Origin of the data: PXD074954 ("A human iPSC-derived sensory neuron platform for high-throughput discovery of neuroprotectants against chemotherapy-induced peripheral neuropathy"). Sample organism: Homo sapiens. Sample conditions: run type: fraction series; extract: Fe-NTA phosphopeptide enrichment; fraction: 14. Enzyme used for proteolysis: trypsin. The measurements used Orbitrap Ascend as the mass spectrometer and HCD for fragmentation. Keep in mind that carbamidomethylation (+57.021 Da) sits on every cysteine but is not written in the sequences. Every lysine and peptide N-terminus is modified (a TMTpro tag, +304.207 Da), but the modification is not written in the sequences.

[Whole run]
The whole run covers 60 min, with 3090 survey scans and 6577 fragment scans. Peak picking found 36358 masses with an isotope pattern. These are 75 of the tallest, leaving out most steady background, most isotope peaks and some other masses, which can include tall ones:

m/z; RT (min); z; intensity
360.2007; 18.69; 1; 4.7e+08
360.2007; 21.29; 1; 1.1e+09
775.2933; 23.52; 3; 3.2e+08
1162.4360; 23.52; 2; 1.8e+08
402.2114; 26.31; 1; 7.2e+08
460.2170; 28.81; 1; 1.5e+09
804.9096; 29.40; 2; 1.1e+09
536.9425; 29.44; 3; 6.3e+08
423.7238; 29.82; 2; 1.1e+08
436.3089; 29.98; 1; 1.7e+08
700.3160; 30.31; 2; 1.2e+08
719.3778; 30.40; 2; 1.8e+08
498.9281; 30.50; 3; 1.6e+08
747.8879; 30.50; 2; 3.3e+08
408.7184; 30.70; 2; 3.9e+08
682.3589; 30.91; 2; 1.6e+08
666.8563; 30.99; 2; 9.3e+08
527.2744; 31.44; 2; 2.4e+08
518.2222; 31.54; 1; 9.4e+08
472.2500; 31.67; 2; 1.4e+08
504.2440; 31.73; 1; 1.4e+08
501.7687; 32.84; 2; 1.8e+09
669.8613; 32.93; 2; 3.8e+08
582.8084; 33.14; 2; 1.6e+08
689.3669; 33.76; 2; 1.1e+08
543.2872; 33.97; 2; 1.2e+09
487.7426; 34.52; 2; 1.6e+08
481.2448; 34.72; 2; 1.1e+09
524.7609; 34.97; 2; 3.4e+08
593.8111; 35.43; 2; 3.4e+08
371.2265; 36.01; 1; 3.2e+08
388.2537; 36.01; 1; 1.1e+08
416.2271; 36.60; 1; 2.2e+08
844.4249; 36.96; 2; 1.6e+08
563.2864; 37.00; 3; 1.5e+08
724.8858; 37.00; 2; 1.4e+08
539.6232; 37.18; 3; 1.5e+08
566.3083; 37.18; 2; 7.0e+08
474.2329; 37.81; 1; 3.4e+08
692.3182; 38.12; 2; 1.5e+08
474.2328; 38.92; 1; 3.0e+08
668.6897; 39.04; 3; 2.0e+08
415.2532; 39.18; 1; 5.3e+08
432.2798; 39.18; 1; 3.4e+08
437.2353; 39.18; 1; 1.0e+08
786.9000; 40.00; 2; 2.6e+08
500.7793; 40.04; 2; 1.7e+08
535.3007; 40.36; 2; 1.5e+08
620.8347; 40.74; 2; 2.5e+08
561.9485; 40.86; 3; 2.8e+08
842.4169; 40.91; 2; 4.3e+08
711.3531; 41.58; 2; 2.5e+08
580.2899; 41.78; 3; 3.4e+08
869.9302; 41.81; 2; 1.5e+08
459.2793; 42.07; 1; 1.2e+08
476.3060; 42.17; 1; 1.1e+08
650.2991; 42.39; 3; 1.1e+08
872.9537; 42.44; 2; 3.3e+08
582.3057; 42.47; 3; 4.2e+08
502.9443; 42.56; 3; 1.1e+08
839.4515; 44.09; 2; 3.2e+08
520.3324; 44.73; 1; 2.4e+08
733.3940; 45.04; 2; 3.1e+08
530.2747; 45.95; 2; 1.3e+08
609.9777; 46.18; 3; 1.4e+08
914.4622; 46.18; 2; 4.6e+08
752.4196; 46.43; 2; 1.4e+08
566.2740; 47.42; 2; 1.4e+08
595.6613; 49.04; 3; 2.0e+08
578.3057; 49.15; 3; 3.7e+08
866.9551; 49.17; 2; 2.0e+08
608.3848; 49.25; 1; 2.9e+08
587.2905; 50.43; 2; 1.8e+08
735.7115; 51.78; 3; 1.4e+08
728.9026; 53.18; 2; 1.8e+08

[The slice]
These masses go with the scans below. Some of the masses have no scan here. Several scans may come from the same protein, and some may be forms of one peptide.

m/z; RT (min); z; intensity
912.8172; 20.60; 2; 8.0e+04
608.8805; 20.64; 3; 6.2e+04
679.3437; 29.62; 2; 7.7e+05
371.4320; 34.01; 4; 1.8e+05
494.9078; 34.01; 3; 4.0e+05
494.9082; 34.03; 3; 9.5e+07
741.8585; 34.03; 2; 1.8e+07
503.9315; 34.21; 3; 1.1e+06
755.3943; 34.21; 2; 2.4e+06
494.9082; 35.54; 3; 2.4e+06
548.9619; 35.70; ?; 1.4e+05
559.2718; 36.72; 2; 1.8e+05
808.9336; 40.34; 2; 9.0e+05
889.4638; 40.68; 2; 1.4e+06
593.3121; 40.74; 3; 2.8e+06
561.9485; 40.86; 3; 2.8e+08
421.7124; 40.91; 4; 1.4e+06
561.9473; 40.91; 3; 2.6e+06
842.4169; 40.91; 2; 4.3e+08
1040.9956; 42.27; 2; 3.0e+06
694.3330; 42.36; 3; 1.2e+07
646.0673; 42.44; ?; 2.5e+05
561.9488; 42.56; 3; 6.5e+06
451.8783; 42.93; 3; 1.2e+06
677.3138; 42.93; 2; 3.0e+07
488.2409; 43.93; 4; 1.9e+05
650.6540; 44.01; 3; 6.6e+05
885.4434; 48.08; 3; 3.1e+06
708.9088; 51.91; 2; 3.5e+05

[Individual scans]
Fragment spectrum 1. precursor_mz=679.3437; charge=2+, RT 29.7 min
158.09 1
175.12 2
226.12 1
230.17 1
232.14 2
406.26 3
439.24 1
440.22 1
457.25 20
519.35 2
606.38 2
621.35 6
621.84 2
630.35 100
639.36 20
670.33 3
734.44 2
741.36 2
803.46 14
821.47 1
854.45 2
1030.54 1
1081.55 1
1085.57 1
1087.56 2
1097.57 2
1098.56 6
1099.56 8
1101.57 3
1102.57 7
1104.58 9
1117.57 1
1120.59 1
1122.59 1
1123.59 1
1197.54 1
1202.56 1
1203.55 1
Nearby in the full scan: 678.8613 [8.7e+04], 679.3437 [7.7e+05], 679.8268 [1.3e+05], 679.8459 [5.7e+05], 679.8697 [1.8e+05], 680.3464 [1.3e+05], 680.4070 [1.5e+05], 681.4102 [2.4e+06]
Matched peaks:
* 175.12 = y1 +R
* 232.14 = y2 +G
* 457.25 = y4 +PQ
* 406.26 = b1 +T
* 519.35 = b2 +L
* 606.38 = b3 +S
* 734.44 = b4 +Q
* 158.09 = y1-NH3
* 439.24 = y4-H2O
* 440.22 = y4-NH3
* 741.36 = y7-H3PO4
* 854.45 = y8-H3PO4
* 803.46 = b5-H3PO4
* 630.35 = prec-H3PO4++
* 670.33 = prec-H2O++
* 226.12 = internal PQ
Hits:
- TLSQS[Phospho]PQGR (very high, 99%)
Source protein: Poly(rC)-binding protein 1 (PCBP1, Q15365)

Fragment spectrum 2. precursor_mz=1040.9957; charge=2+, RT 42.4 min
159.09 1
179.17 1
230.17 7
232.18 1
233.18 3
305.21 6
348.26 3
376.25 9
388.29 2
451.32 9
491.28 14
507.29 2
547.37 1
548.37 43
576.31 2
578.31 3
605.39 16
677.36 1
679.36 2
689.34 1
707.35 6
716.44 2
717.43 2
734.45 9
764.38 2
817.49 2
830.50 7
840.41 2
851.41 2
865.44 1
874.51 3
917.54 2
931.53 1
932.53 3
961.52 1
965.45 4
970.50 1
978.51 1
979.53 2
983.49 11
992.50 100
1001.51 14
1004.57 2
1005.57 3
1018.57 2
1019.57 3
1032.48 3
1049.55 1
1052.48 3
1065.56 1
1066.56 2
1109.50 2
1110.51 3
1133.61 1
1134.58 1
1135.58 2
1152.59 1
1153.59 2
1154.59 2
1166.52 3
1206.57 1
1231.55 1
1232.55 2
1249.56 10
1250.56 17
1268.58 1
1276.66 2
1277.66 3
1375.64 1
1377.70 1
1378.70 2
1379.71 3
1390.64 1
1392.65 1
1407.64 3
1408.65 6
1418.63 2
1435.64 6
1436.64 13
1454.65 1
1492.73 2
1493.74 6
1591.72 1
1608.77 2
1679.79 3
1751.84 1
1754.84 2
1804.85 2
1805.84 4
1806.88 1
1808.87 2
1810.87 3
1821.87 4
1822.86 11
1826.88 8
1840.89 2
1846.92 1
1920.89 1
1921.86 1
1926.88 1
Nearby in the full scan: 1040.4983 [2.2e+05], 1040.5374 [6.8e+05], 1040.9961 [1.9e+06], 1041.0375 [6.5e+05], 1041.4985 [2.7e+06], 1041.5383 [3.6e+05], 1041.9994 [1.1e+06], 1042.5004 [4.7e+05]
Matched peaks:
* 451.32 = y1 +K
* 548.37 = y2 +P
* 734.45 = y3 +W
* 376.25 = b1 +A
* 491.28 = b2 +D
* 578.31 = b3 +S
* 707.35 = b4 +E
* 764.38 = b5 +G
* 851.41 = b6 +S
* 965.45 = b7 +N
* 1052.48 = b8 +S
* 1109.50 = b9 +G
* 1166.52 = b10 +G
* 716.44 = y3-H2O
* 717.43 = y3-NH3
* 817.49 = y4-H3PO4
* 874.51 = y5-H3PO4
* 931.53 = y6-H3PO4
* 1018.57 = y7-H3PO4
* 1276.66 = y10-H3PO4
* 1492.73 = y12-H3PO4
* 689.34 = b4-H2O
* 1249.56 = b11-H3PO4
* 1435.64 = b12-H3PO4
* 348.26 = a1
* 679.36 = a4
* 1032.48 = prec-NH3++
* 159.09 = W immonium
* 305.21 = cleaved tag
* 1277.66 = y10-H3PO4 isotope
Hits:
- ADSEGSNSGGT[Phospho]WPK (very high, 99%)
Source protein: Disks large homolog 5 (DLG5, Q8TDM6)

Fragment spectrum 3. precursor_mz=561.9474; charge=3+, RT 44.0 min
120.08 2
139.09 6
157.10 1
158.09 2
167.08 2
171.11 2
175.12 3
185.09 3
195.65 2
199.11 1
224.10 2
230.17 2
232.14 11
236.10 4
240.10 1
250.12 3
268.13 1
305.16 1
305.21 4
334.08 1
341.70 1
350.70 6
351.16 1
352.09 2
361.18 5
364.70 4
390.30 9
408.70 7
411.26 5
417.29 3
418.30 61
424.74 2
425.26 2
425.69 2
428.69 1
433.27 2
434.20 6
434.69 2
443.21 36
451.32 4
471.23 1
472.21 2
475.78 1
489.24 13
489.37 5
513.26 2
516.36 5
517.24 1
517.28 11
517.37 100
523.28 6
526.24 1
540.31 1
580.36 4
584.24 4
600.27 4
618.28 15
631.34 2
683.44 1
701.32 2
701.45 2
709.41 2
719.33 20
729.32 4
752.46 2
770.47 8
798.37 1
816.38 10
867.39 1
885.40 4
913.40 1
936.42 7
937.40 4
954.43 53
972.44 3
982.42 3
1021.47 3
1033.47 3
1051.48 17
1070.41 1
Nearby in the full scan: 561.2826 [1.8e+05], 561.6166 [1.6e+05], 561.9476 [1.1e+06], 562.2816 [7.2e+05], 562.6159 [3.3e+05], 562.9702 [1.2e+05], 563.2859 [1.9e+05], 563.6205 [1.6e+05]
Matched peaks:
* 175.12 = y1 +R
* 232.14 = y2 +G
* 361.18 = y3 +E
* 489.24 = y4 +Q
* 618.28 = y5 +E
* 719.33 = y6 +T
* 816.38 = y7 +P
* 408.70 = y7++
* 1070.41 = y9 +SS[Phospho]
* 584.24 = y10++ +P
* 418.30 = b1 +I
* 517.37 = b2 +V
* 701.45 = b4 +PS
* 158.09 = y1-NH3
* 471.23 = y4-H2O
* 472.21 = y4-NH3
* 600.27 = y5-H2O
* 701.32 = y6-H2O
* 351.16 = y6-H2O++
* 798.37 = y7-H2O
* 885.40 = y8-H3PO4
* 443.21 = y8-H3PO4++
* 972.44 = y9-H3PO4
* 683.44 = b4-H2O
* 770.47 = b5-H3PO4
* 390.30 = a1
* 489.37 = a2
* 157.10 = internal PS-CO
* 167.08 = internal PS-H2O
* 171.11 = internal PT-CO
* 185.09 = internal PS
* 199.11 = internal PT
* 334.08 = internal PSS[Phospho]-H2O
* 352.09 = internal PSS[Phospho]
* 305.21 = cleaved tag
Hits:
- IVPSS[Phospho]PTEQEGR (very high, 99%)
Source protein: TP53-binding protein 1 (TP53BP1, Q12888)

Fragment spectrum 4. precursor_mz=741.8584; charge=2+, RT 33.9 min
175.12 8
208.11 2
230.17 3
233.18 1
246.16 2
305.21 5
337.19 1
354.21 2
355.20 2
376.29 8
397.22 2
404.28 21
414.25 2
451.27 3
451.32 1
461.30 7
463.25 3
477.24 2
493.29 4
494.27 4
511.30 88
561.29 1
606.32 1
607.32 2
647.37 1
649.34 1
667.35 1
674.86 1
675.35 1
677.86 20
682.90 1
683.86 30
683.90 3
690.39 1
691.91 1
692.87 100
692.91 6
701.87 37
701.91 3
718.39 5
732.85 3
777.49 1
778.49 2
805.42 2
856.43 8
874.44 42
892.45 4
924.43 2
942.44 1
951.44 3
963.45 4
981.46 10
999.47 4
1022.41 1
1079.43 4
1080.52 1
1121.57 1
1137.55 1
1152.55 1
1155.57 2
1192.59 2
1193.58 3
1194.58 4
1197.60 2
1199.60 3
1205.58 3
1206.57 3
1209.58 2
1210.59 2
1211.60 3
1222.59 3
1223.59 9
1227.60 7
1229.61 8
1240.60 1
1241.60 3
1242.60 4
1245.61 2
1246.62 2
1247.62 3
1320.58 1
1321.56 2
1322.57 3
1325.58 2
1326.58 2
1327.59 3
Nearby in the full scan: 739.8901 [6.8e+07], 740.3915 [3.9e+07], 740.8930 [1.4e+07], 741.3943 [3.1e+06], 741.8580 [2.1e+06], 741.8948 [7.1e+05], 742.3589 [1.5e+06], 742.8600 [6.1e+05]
Matched peaks:
* 175.12 = y1 +R
* 246.16 = y2 +A
* 414.25 = y4 +PA
* 511.30 = y5 +P
* 1022.41 = y9
* 1079.43 = y10 +G
* 404.28 = b1 +V
* 461.30 = b2 +G
* 718.39 = b4 +PC
* 805.42 = b5 +S
* 397.22 = y4-NH3
* 494.27 = y5-NH3
* 667.35 = y7-H3PO4
* 924.43 = y9-H3PO4
* 981.46 = y10-H3PO4
* 874.44 = b6-H3PO4
* 376.29 = a1
* 690.39 = a4
* 692.87 = prec-H3PO4++
* 732.85 = prec-H2O++
* 337.19 = internal PPAA
* 305.21 = cleaved tag
Hits:
- VGPCSS[Phospho]PPAAR (very high, 99%)
Source protein: Disks large homolog 5 (DLG5, Q8TDM6)

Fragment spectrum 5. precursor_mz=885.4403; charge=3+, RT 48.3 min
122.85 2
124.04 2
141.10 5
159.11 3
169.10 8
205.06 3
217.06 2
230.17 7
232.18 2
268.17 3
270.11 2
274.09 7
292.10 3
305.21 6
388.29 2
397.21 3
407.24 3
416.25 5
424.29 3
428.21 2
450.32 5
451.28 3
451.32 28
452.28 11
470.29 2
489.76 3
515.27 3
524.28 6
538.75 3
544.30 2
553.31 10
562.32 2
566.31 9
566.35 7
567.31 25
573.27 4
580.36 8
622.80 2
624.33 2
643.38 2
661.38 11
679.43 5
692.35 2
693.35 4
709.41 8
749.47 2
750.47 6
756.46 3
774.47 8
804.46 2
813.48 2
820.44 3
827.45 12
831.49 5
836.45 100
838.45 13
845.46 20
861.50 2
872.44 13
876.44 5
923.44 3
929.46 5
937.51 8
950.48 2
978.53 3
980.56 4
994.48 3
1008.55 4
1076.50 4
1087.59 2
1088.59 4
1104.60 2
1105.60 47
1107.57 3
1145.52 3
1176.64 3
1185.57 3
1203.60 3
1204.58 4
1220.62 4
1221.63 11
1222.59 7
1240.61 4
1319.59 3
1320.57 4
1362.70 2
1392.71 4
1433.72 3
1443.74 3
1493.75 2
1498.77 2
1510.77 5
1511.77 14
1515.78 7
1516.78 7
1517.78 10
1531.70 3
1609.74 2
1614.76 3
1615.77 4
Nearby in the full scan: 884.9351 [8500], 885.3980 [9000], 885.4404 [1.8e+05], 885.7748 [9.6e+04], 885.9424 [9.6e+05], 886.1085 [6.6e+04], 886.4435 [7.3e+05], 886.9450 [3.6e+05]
Matched peaks:
* 451.32 = y1 +K
* 580.36 = y2 +E
* 709.41 = y3 +E
* 838.45 = y4 +E
* 937.51 = y5 +V
* 1008.55 = y6 +A
* 1105.60 = y7 +P
* 553.31 = y7++
* 1176.64 = y8 +A
* 1392.71 = y10 +ES
* 573.27 = b2 +TS[Phospho]
* 872.44 = b5 +SVL
* 929.46 = b6 +G
* 1076.50 = b7 +M[Oxidation]
* 820.44 = y4-H2O
* 1087.59 = y7-H2O
* 544.30 = y7-H2O++
* 562.32 = b3-H3PO4
* 661.38 = b4-H3PO4
* 774.47 = b5-H3PO4
* 831.49 = b6-H3PO4
* 978.53 = b7-H3PO4
* 1145.52 = b8-H2O
* 1531.70 = b12-H2O
* 268.17 = internal PAV
* 274.09 = internal GM[Oxidation]S-H2O
* 292.10 = internal GM[Oxidation]S
* 397.21 = internal PAVE
* 305.21 = cleaved tag
Hits:
- TS[Phospho]SVLGM[Oxidation]SVESAPAVEEEK (low, 50%)
- TSS[Phospho]VLGM[Oxidation]SVESAPAVEEEK (low, 40%)
- T[Phospho]SSVLGM[Oxidation]SVESAPAVEEEK (very low, 10%)
Source protein: TP53-binding protein 1 (TP53BP1, Q12888)

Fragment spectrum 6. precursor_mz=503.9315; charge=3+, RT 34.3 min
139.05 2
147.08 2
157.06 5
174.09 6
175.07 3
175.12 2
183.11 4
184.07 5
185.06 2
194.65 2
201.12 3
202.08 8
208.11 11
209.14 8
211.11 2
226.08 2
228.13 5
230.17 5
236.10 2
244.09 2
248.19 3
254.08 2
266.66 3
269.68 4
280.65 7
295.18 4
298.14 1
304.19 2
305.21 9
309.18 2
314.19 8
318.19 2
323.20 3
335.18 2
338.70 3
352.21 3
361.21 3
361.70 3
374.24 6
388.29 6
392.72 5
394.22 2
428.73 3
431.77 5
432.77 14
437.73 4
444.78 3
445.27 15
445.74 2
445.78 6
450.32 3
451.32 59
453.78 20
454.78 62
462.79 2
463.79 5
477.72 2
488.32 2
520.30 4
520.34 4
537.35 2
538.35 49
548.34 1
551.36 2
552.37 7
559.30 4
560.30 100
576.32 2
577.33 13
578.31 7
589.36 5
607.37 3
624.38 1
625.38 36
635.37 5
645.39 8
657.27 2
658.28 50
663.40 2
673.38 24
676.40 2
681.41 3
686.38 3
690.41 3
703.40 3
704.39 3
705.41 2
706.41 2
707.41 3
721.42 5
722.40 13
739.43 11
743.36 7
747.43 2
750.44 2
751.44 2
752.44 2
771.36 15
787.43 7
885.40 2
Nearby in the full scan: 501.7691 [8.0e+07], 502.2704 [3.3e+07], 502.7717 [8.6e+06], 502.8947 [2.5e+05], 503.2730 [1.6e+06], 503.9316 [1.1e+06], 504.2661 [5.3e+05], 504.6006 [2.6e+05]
Matched peaks:
* 451.32 = y1 +K
* 538.35 = y2 +S
* 269.68 = y2++
* 625.38 = y3 +S
* 739.43 = y4 +N
* 658.28 = b3 +S[Phospho]AD
* 771.36 = b4 +I
* 885.40 = b5 +N
* 520.34 = y2-H2O
* 607.37 = y3-H2O
* 304.19 = y3-H2O++
* 721.42 = y4-H2O
* 722.40 = y4-NH3
* 361.21 = y4-H2O++
* 361.70 = y4-NH3++
* 445.27 = b2-H3PO4
* 560.30 = b3-H3PO4
* 673.38 = b4-H3PO4
* 787.43 = b5-H3PO4
* 743.36 = a4
* 147.08 = internal SS-CO
* 157.06 = internal SS-H2O
* 174.09 = internal NS-CO
* 175.07 = internal SS
* 184.07 = internal NS-H2O
* 202.08 = internal NS
* 228.13 = internal IN
* 305.21 = cleaved tag
Hits:
- S[Phospho]ADINSSK (very high, 99%)
Source protein: Kinase suppressor of Ras 1 (KSR1, Q8IVT5)

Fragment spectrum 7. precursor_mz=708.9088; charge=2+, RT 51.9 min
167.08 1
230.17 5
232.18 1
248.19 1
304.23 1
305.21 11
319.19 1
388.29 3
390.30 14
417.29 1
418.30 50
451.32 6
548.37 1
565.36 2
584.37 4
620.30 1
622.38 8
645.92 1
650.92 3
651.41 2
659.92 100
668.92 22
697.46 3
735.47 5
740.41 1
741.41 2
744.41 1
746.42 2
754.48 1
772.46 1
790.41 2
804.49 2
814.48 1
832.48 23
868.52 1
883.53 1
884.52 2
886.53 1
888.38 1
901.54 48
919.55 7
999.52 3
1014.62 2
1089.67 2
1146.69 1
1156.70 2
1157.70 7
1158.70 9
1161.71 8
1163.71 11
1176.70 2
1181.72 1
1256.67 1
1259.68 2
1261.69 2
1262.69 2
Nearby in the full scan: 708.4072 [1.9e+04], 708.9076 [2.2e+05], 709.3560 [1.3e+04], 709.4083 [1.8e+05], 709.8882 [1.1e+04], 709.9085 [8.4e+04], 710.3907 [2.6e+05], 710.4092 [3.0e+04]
Matched peaks:
* 451.32 = y1 +K
* 565.36 = y2 +N
* 622.38 = y3 +G
* 735.47 = y4 +L
* 999.52 = y6 +PS[Phospho]
* 418.30 = b1 +L
* 804.49 = y5-H3PO4
* 901.54 = y6-H3PO4
* 584.37 = b3-H3PO4
* 697.46 = b4-H3PO4
* 754.48 = b5-H3PO4
* 868.52 = b6-H3PO4
* 390.30 = a1
* 659.92 = prec-H3PO4++
* 305.21 = cleaved tag
Hits:
- LPS[Phospho]LGNK (very high, 99%)
Source protein: Cystine/glutamate transporter (SLC7A11, Q9UPY5)

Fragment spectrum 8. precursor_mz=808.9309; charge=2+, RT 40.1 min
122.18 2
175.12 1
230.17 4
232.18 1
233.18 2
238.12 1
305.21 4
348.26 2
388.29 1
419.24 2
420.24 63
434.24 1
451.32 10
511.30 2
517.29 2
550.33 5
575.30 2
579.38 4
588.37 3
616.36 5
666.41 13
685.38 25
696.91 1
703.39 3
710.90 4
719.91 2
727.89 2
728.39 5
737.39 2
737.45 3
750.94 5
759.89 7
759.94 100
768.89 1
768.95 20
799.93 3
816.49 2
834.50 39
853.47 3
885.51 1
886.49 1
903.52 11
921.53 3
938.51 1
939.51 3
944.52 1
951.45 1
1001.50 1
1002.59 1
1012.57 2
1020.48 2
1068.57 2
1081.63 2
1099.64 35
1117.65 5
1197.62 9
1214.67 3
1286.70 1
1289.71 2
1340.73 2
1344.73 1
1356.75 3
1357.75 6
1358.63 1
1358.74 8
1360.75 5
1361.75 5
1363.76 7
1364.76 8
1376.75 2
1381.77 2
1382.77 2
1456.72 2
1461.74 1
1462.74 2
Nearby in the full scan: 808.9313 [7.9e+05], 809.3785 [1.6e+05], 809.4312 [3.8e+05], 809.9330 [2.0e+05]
Matched peaks:
* 451.32 = y1 +K
* 579.38 = y2 +Q
* 666.41 = y3 +S
* 737.45 = y4 +A
* 834.50 = y5 +P
* 1001.50 = y6 +S[Phospho]
* 1197.62 = y8 +PV
* 420.24 = b1 +D
* 517.29 = b2 +P
* 616.36 = b3 +V
* 951.45 = b6 +S[Phospho]PA
* 816.49 = y5-H2O
* 903.52 = y6-H3PO4
* 1002.59 = y7-H3PO4
* 1099.64 = y8-H3PO4
* 550.33 = y8-H3PO4++
* 685.38 = b4-H3PO4
* 853.47 = b6-H3PO4
* 1020.48 = b7-H2O
* 1068.57 = b8-H3PO4
* 588.37 = a3
* 759.94 = prec-H3PO4++
* 799.93 = prec-H2O++
* 305.21 = cleaved tag
Hits:
- DPVS[Phospho]PASQK (very high, 99%)
Source protein: TP53-binding protein 1 (TP53BP1, Q12888)

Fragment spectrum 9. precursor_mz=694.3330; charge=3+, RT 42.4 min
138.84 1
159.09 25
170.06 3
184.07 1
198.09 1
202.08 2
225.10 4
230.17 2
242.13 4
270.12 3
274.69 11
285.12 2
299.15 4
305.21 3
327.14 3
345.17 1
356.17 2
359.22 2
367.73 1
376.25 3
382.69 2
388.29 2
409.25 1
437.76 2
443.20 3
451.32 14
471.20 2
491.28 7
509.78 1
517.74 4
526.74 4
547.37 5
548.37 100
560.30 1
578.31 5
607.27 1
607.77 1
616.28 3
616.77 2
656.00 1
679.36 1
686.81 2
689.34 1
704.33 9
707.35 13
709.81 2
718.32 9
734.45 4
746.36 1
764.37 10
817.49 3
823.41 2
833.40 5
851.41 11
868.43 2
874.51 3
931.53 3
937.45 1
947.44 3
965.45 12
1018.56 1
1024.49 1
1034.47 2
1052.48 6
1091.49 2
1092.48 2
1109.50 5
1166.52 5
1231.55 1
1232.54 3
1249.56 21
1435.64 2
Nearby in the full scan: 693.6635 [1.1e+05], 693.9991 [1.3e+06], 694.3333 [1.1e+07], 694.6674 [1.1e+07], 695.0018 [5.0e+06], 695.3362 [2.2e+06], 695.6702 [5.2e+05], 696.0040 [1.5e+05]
Same neutral mass as scan 2, at another charge and at about the same time. The peaks in common include that scan's b6, b7, b8, b9, b10, y1, y2 and y3.
Matched peaks:
* 451.32 = y1 +K
* 548.37 = y2 +P
* 274.69 = y2++
* 734.45 = y3 +W
* 367.73 = y3++
* 376.25 = b1 +A
* 491.28 = b2 +D
* 578.31 = b3 +S
* 707.35 = b4 +E
* 764.37 = b5 +G
* 851.41 = b6 +S
* 965.45 = b7 +N
* 1052.48 = b8 +S
* 1109.50 = b9 +G
* 1166.52 = b10 +G
* 359.22 = y3-NH3++
* 817.49 = y4-H3PO4
* 409.25 = y4-H3PO4++
* 874.51 = y5-H3PO4
* 437.76 = y5-H3PO4++
* 931.53 = y6-H3PO4
* 1018.56 = y7-H3PO4
* 509.78 = y7-H3PO4++
* 560.30 = b3-H2O
* 689.34 = b4-H2O
* 746.36 = b5-H2O
* 833.40 = b6-H2O
* 947.44 = b7-H2O
* 1034.47 = b8-H2O
* 1091.49 = b9-H2O
* 1092.48 = b9-NH3
* 1249.56 = b11-H3PO4
* 1435.64 = b12-H3PO4
* 679.36 = a4
* 823.41 = a6
* 937.45 = a7
* 1024.49 = a8
* 184.07 = internal SN-H2O
* 202.08 = internal SN
* 159.09 = W immonium
* 305.21 = cleaved tag
Hits:
- ADSEGSNSGGT[Phospho]WPK (very high, 99%)
Source protein: Disks large homolog 5 (DLG5, Q8TDM6)

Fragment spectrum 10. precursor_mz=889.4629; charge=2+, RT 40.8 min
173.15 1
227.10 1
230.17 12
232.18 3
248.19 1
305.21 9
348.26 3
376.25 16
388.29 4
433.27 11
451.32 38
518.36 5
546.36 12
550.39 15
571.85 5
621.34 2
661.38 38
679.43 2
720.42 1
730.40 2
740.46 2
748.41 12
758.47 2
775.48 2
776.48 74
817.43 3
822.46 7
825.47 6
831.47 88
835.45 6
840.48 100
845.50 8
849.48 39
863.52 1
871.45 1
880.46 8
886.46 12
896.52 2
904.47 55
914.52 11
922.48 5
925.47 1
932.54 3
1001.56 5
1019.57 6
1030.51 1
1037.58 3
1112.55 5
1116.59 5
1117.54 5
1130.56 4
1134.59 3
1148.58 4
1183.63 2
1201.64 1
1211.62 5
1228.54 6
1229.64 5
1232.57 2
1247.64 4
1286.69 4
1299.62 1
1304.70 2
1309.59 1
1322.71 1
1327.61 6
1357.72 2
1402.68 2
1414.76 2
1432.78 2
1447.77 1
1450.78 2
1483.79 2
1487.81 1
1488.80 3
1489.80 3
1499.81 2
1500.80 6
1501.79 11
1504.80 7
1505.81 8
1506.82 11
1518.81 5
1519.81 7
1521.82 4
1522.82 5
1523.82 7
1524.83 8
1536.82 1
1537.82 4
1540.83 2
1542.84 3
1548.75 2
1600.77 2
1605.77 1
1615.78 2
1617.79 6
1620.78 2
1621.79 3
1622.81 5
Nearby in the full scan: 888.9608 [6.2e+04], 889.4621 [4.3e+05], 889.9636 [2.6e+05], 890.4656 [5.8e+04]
Matched peaks:
* 451.32 = y1 +K
* 550.39 = y2 +V
* 679.43 = y3 +E
* 776.48 = y4 +P
* 1030.51 = y6 +SS[Phospho]
* 1117.54 = y7 +S
* 1232.57 = y8 +D
* 1402.68 = y10 +GI
* 376.25 = b1 +A
* 433.27 = b2 +G
* 546.36 = b3 +I
* 661.38 = b4 +D
* 748.41 = b5 +S
* 835.45 = b6 +S
* 1228.54 = b9 +S[Phospho]PE
* 1327.61 = b10 +V
* 758.47 = y4-H2O
* 845.50 = y5-H3PO4
* 925.47 = y5-H2O
* 932.54 = y6-H3PO4
* 1019.57 = y7-H3PO4
* 1134.59 = y8-H3PO4
* 1304.70 = y10-H3PO4
* 730.40 = b5-H2O
* 817.43 = b6-H2O
* 904.47 = b7-H3PO4
* 1130.56 = b9-H3PO4
* 1229.64 = b10-H3PO4
* 1309.59 = b10-H2O
* 348.26 = a1
* 518.36 = a3
* 720.42 = a5
* 1299.62 = a10
* 840.48 = prec-H3PO4++
* 880.46 = prec-H2O++
* 227.10 = internal PE
* 305.21 = cleaved tag
Hits:
- AGIDSSS[Phospho]PEVK (very high, 98%)
Source protein: Poly(rC)-binding protein 1 (PCBP1, Q15365)

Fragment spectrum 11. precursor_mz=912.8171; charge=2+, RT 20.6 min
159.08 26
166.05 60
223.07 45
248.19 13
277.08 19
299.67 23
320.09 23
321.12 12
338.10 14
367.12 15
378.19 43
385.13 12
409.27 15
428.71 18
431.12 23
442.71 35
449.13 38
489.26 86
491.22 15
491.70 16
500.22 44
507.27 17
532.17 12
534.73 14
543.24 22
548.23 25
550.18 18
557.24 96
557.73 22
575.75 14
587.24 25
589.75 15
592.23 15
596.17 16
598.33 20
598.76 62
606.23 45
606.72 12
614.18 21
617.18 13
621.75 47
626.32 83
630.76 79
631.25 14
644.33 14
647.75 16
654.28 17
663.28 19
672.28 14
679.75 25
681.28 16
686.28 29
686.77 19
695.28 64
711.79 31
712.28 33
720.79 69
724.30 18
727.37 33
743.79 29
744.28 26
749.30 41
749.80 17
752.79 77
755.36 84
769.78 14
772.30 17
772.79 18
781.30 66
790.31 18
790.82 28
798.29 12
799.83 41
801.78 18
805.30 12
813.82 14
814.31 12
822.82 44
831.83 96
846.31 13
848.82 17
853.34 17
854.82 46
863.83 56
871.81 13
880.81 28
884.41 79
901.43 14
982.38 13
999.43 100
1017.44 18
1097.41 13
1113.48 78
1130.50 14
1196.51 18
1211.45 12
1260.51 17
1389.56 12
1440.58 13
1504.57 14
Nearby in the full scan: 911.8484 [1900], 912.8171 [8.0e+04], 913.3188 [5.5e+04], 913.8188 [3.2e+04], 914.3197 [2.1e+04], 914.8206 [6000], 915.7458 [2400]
Matched peaks:
* 166.05 = y1 +M[Oxidation]
* 223.07 = y2 +G
* 338.10 = y3 +D
* 614.18 = y5 +M[Oxidation]E
* 587.24 = b2 +S[Phospho]D
* 724.30 = b3 +H
* 853.34 = b4 +E
* 982.38 = b5 +E
* 1097.41 = b6 +D
* 1211.45 = b7 +N
* 606.23 = b7++
* 679.75 = b8++ +M[Oxidation]
* 801.78 = b10++ +ED
* 159.08 = y2-CH4SO
* 320.09 = y3-H2O
* 449.13 = y4-H2O
* 550.18 = y5-CH4SO
* 596.17 = y5-H2O
* 489.26 = b2-H3PO4
* 626.32 = b3-H3PO4
* 755.36 = b4-H3PO4
* 884.41 = b5-H3PO4
* 999.43 = b6-H3PO4
* 500.22 = b6-H3PO4++
* 1113.48 = b7-H3PO4
* 557.24 = b7-H3PO4++
* 1260.51 = b8-H3PO4
* 630.76 = b8-H3PO4++
* 1389.56 = b9-H3PO4
* 695.28 = b9-H3PO4++
* 1504.57 = b10-H3PO4
* 752.79 = b10-H3PO4++
* 781.30 = b11-H3PO4++
* 863.83 = prec-H3PO4++
* 880.81 = prec-CH4SO++
* 277.08 = internal M[Oxidation]E
Hits:
- S[Phospho]DHEEDNM[Oxidation]EDGM[Oxidation] (very high, 99%)
Source protein: Zinc finger E-box-binding homeobox 2 (ZEB2, O60315)

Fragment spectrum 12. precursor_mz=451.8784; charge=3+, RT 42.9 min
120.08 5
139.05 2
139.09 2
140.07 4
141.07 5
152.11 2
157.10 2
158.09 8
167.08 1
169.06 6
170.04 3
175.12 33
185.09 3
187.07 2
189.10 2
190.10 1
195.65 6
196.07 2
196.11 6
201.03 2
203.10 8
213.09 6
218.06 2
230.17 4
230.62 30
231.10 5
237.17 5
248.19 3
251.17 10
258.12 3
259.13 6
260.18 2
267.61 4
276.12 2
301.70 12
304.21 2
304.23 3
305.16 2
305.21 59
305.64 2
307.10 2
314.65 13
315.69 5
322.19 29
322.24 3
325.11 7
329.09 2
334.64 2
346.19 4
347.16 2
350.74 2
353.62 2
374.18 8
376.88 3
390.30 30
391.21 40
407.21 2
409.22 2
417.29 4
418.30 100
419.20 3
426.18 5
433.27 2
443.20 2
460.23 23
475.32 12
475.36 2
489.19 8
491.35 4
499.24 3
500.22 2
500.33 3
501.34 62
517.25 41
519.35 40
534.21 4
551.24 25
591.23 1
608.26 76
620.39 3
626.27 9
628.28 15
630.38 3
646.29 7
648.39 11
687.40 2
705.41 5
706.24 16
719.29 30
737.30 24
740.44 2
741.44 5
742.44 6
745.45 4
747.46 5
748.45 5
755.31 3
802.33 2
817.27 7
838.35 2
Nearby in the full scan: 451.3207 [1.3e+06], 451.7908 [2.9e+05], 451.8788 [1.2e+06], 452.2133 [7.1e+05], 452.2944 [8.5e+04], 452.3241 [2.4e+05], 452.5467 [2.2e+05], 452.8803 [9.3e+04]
Matched peaks:
* 175.12 = y1 +R
* 322.19 = y2 +F
* 489.19 = y3 +S[Phospho]
* 325.11 = y4++ +C
* 706.24 = y5 +G
* 353.62 = y5++
* 418.30 = b1 +L
* 519.35 = b2 +T
* 648.39 = b3 +E
* 705.41 = b4 +G
* 158.09 = y1-NH3
* 305.16 = y2-NH3
* 391.21 = y3-H3PO4
* 196.11 = y3-H3PO4++
* 551.24 = y4-H3PO4
* 276.12 = y4-H3PO4++
* 608.26 = y5-H3PO4
* 737.30 = y6-H3PO4
* 817.27 = y6-H2O
* 838.35 = y7-H3PO4
* 501.34 = b2-H2O
* 630.38 = b3-H2O
* 687.40 = b4-H2O
* 390.30 = a1
* 491.35 = a2
* 620.39 = a3
* 169.06 = internal EG-H2O
* 187.07 = internal EG
* 203.10 = internal TE-CO
* 213.09 = internal TE-H2O
* 218.06 = internal GC
* 231.10 = internal TE
* 120.08 = F immonium
* 305.21 = cleaved tag
Hits:
- LTEGCS[Phospho]FR (very high, 99%)
Source protein: Small ribosomal subunit protein eS27 (RPS27, P42677) (or a close relative)

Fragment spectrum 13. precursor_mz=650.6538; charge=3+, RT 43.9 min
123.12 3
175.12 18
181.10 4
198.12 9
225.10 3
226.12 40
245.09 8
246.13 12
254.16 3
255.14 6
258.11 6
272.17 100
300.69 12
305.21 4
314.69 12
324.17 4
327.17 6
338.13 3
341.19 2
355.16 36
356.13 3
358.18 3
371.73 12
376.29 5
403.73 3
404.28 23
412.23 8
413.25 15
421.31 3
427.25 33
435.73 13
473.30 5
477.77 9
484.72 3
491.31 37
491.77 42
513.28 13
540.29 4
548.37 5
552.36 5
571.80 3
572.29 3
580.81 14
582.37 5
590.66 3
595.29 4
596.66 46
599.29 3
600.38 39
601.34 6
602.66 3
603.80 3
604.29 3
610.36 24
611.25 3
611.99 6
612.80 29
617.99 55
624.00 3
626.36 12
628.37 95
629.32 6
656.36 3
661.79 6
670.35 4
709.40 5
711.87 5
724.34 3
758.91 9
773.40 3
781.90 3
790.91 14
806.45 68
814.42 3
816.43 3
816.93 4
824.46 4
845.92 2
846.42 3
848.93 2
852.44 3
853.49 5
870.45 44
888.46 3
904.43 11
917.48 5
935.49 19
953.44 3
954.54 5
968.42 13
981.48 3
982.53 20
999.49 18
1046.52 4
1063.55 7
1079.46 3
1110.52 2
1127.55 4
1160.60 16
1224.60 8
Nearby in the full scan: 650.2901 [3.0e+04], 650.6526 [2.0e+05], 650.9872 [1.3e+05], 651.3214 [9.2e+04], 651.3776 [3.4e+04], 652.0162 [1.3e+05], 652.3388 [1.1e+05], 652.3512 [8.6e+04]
Matched peaks:
* 175.12 = y1 +R
* 272.17 = y2 +P
* 611.25 = y5 +TAS[Phospho]
* 724.34 = y6 +L
* 968.42 = y8 +PM[Oxidation]
* 484.72 = y8++
* 661.79 = y11++ +PQE
* 404.28 = b1 +V
* 491.31 = b2 +S
* 628.37 = b3 +H
* 314.69 = b3++
* 853.49 = b5 +PQ
* 427.25 = b5++
* 982.53 = b6 +E
* 491.77 = b6++
* 540.29 = b7++ +P
* 670.35 = b9++ +M[Oxidation]L
* 254.16 = y2-H2O
* 255.14 = y2-NH3
* 341.19 = y3-H3PO4
* 412.23 = y4-H3PO4
* 513.28 = y5-H3PO4
* 626.36 = y6-H3PO4
* 773.40 = y7-H3PO4
* 870.45 = y8-H3PO4
* 904.43 = y8-CH4SO
* 435.73 = y8-H3PO4++
* 999.49 = y9-H3PO4
* 1079.46 = y9-H2O
* 1127.55 = y10-H3PO4
* 1224.60 = y11-H3PO4
* 612.80 = y11-H3PO4++
* 473.30 = b2-H2O
* 610.36 = b3-H2O
* 711.87 = b10-H2O++
* 790.91 = b12-H3PO4++
* 376.29 = a1
* 600.38 = a3
* 954.54 = a6
* 617.99 = prec-H3PO4+++
* 629.32 = prec-CH4SO+++
* 198.12 = internal PQ-CO
* 225.10 = internal SH
* 226.12 = internal PQ
* 245.09 = internal PM[Oxidation]
* 258.11 = internal QE
* 355.16 = internal PQE
* 358.18 = internal PM[Oxidation]L
* 305.21 = cleaved tag
Hits:
- VSHPQEPM[Oxidation]LTAS[Phospho]PR (very high, 98%)
Source protein: Carboxyl-terminal PDZ ligand of neuronal nitric oxide synthase protein (NOS1AP, O75052)

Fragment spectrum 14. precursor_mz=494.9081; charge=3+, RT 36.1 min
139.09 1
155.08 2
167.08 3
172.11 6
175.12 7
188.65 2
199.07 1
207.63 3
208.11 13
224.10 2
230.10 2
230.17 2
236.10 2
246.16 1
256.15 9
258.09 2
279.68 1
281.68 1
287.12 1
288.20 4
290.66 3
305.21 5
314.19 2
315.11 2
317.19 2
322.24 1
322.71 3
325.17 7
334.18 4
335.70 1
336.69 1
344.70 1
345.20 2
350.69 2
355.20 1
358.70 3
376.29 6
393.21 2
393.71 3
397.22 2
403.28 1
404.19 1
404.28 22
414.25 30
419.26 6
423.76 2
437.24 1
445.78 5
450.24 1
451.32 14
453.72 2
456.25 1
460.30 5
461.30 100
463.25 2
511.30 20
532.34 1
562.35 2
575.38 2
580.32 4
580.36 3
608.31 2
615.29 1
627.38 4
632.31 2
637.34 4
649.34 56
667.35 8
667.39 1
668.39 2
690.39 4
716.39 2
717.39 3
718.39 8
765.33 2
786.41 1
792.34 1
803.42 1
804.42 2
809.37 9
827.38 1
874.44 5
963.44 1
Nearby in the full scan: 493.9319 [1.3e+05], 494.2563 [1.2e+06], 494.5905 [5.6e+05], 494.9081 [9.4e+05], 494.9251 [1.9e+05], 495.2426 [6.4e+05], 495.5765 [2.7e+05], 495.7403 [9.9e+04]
Same neutral mass as scan 4, at another charge, but 2 min later. Shared peaks include scan 4's b1, b2, b4, y1, y2, y4 and y5.
Matched peaks:
* 175.12 = y1 +R
* 246.16 = y2 +A
* 317.19 = y3 +A
* 414.25 = y4 +P
* 207.63 = y4++
* 511.30 = y5 +P
* 256.15 = y5++
* 765.33 = y7 +SS[Phospho]
* 404.28 = b1 +V
* 461.30 = b2 +G
* 718.39 = b4 +PC
* 397.22 = y4-NH3
* 580.32 = y6-H3PO4
* 290.66 = y6-H3PO4++
* 667.35 = y7-H3PO4
* 334.18 = y7-H3PO4++
* 827.38 = y8-H3PO4
* 874.44 = b6-H3PO4
* 376.29 = a1
* 690.39 = a4
* 155.08 = internal GP
* 230.10 = internal PC-CO
* 258.09 = internal PC
* 315.11 = internal GPC
* 305.21 = cleaved tag
Hits:
- VGPCSS[Phospho]PPAAR (very high, 98%)
Source protein: Disks large homolog 5 (DLG5, Q8TDM6)

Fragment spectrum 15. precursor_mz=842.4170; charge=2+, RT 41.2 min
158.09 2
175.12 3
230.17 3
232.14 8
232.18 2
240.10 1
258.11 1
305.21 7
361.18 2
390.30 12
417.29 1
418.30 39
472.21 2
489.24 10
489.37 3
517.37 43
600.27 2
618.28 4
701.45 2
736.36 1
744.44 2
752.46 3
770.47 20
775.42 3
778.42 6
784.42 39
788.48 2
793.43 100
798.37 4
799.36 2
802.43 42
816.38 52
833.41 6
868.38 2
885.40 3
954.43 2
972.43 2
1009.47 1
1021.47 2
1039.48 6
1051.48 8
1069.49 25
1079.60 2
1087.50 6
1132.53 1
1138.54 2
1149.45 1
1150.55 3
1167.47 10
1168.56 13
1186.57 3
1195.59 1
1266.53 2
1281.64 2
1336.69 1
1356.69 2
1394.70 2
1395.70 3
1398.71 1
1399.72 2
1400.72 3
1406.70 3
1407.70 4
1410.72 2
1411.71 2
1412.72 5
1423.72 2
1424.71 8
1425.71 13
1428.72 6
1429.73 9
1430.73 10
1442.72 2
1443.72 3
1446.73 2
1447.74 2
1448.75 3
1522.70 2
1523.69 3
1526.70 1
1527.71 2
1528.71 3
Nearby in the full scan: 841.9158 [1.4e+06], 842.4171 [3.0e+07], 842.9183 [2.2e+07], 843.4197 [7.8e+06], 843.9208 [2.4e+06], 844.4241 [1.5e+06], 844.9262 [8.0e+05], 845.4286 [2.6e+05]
Same neutral mass as scan 3, at another charge, but 3 min earlier. Recurring here: that scan's b2, b4, y1, y2, y3, y4, y5 and y7.
Matched peaks:
* 175.12 = y1 +R
* 232.14 = y2 +G
* 361.18 = y3 +E
* 489.24 = y4 +Q
* 618.28 = y5 +E
* 816.38 = y7 +PT
* 1167.47 = y10 +PSS[Phospho]
* 1266.53 = y11 +V
* 418.30 = b1 +I
* 517.37 = b2 +V
* 701.45 = b4 +PS
* 1195.59 = b8
* 158.09 = y1-NH3
* 472.21 = y4-NH3
* 600.27 = y5-H2O
* 798.37 = y7-H2O
* 799.36 = y7-NH3
* 885.40 = y8-H3PO4
* 972.43 = y9-H3PO4
* 1069.49 = y10-H3PO4
* 1149.45 = y10-H2O
* 1168.56 = y11-H3PO4
* 770.47 = b5-H3PO4
* 390.30 = a1
* 489.37 = a2
* 793.43 = prec-H3PO4++
* 833.41 = prec-H2O++
* 240.10 = internal EQ-H2O
* 258.11 = internal EQ
* 305.21 = cleaved tag
Hits:
- IVPSS[Phospho]PTEQEGR (very high, 99%)
Source protein: TP53-binding protein 1 (TP53BP1, Q12888)

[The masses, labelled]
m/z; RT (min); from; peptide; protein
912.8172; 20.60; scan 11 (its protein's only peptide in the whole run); S[Phospho]DHEEDNM[Oxidation]EDGM[Oxidation]; ZEB2 (rests on one peptide)
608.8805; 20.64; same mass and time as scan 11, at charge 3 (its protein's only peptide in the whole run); S[Phospho]DHEEDNM[Oxidation]EDGM[Oxidation]; ZEB2 (rests on one peptide)
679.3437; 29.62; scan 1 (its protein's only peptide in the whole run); TLSQS[Phospho]PQGR; PCBP1 (rests on one peptide)
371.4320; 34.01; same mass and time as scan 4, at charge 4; VGPCSS[Phospho]PPAAR; DLG5
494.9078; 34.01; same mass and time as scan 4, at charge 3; VGPCSS[Phospho]PPAAR; DLG5
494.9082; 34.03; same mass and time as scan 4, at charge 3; VGPCSS[Phospho]PPAAR; DLG5
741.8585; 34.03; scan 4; VGPCSS[Phospho]PPAAR; DLG5
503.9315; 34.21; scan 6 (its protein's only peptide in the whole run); S[Phospho]ADINSSK; KSR1 (rests on one peptide)
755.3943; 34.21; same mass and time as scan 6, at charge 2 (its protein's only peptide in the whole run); S[Phospho]ADINSSK; KSR1 (rests on one peptide)
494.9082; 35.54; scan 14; VGPCSS[Phospho]PPAAR; DLG5
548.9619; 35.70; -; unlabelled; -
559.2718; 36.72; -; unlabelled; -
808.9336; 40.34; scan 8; DPVS[Phospho]PASQK; TP53BP1
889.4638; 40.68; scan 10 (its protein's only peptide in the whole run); AGIDSSS[Phospho]PEVK; PCBP1 (rests on one peptide)
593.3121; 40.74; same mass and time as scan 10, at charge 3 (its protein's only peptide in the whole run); AGIDSSS[Phospho]PEVK; PCBP1 (rests on one peptide)
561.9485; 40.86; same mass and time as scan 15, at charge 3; IVPSS[Phospho]PTEQEGR; TP53BP1
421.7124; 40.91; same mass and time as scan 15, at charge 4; IVPSS[Phospho]PTEQEGR; TP53BP1
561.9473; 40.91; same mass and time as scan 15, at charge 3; IVPSS[Phospho]PTEQEGR; TP53BP1
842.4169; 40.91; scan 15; IVPSS[Phospho]PTEQEGR; TP53BP1
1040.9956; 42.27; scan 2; ADSEGSNSGGT[Phospho]WPK; DLG5
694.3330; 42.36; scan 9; ADSEGSNSGGT[Phospho]WPK; DLG5
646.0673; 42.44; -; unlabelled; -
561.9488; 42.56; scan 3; IVPSS[Phospho]PTEQEGR; TP53BP1
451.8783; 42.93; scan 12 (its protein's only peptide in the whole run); LTEGCS[Phospho]FR; RPS27 (or a close relative) (rests on one peptide)
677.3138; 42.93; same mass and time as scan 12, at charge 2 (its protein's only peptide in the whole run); LTEGCS[Phospho]FR; RPS27 (or a close relative) (rests on one peptide)
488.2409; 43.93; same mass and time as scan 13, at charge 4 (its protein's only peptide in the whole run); VSHPQEPM[Oxidation]LTAS[Phospho]PR; NOS1AP (rests on one peptide)
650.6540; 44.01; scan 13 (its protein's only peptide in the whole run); VSHPQEPM[Oxidation]LTAS[Phospho]PR; NOS1AP (rests on one peptide)
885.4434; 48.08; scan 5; TS[Phospho]SVLGM[Oxidation]SVESAPAVEEEK (site uncertain); TP53BP1
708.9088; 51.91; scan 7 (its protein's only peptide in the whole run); LPS[Phospho]LGNK; SLC7A11 (rests on one peptide)

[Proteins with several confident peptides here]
- Scans 1 and 10: 2 peptides of Poly(rC)-binding protein 1 (PCBP1, Q15365). These scans cover residues 169-177 and 258-268 of its 356 residues.
- Scans 2, 4, 9 and 14: 2 peptides of Disks large homolog 5 (DLG5, Q8TDM6). These scans cover residues 936-949 and 1204-1214 of its 1919 residues.
- Scans 3, 5, 8 and 15: 3 peptides of TP53-binding protein 1 (TP53BP1, Q12888). These scans cover residues 117-135, 376-387 and 1098-1106 of its 1972 residues.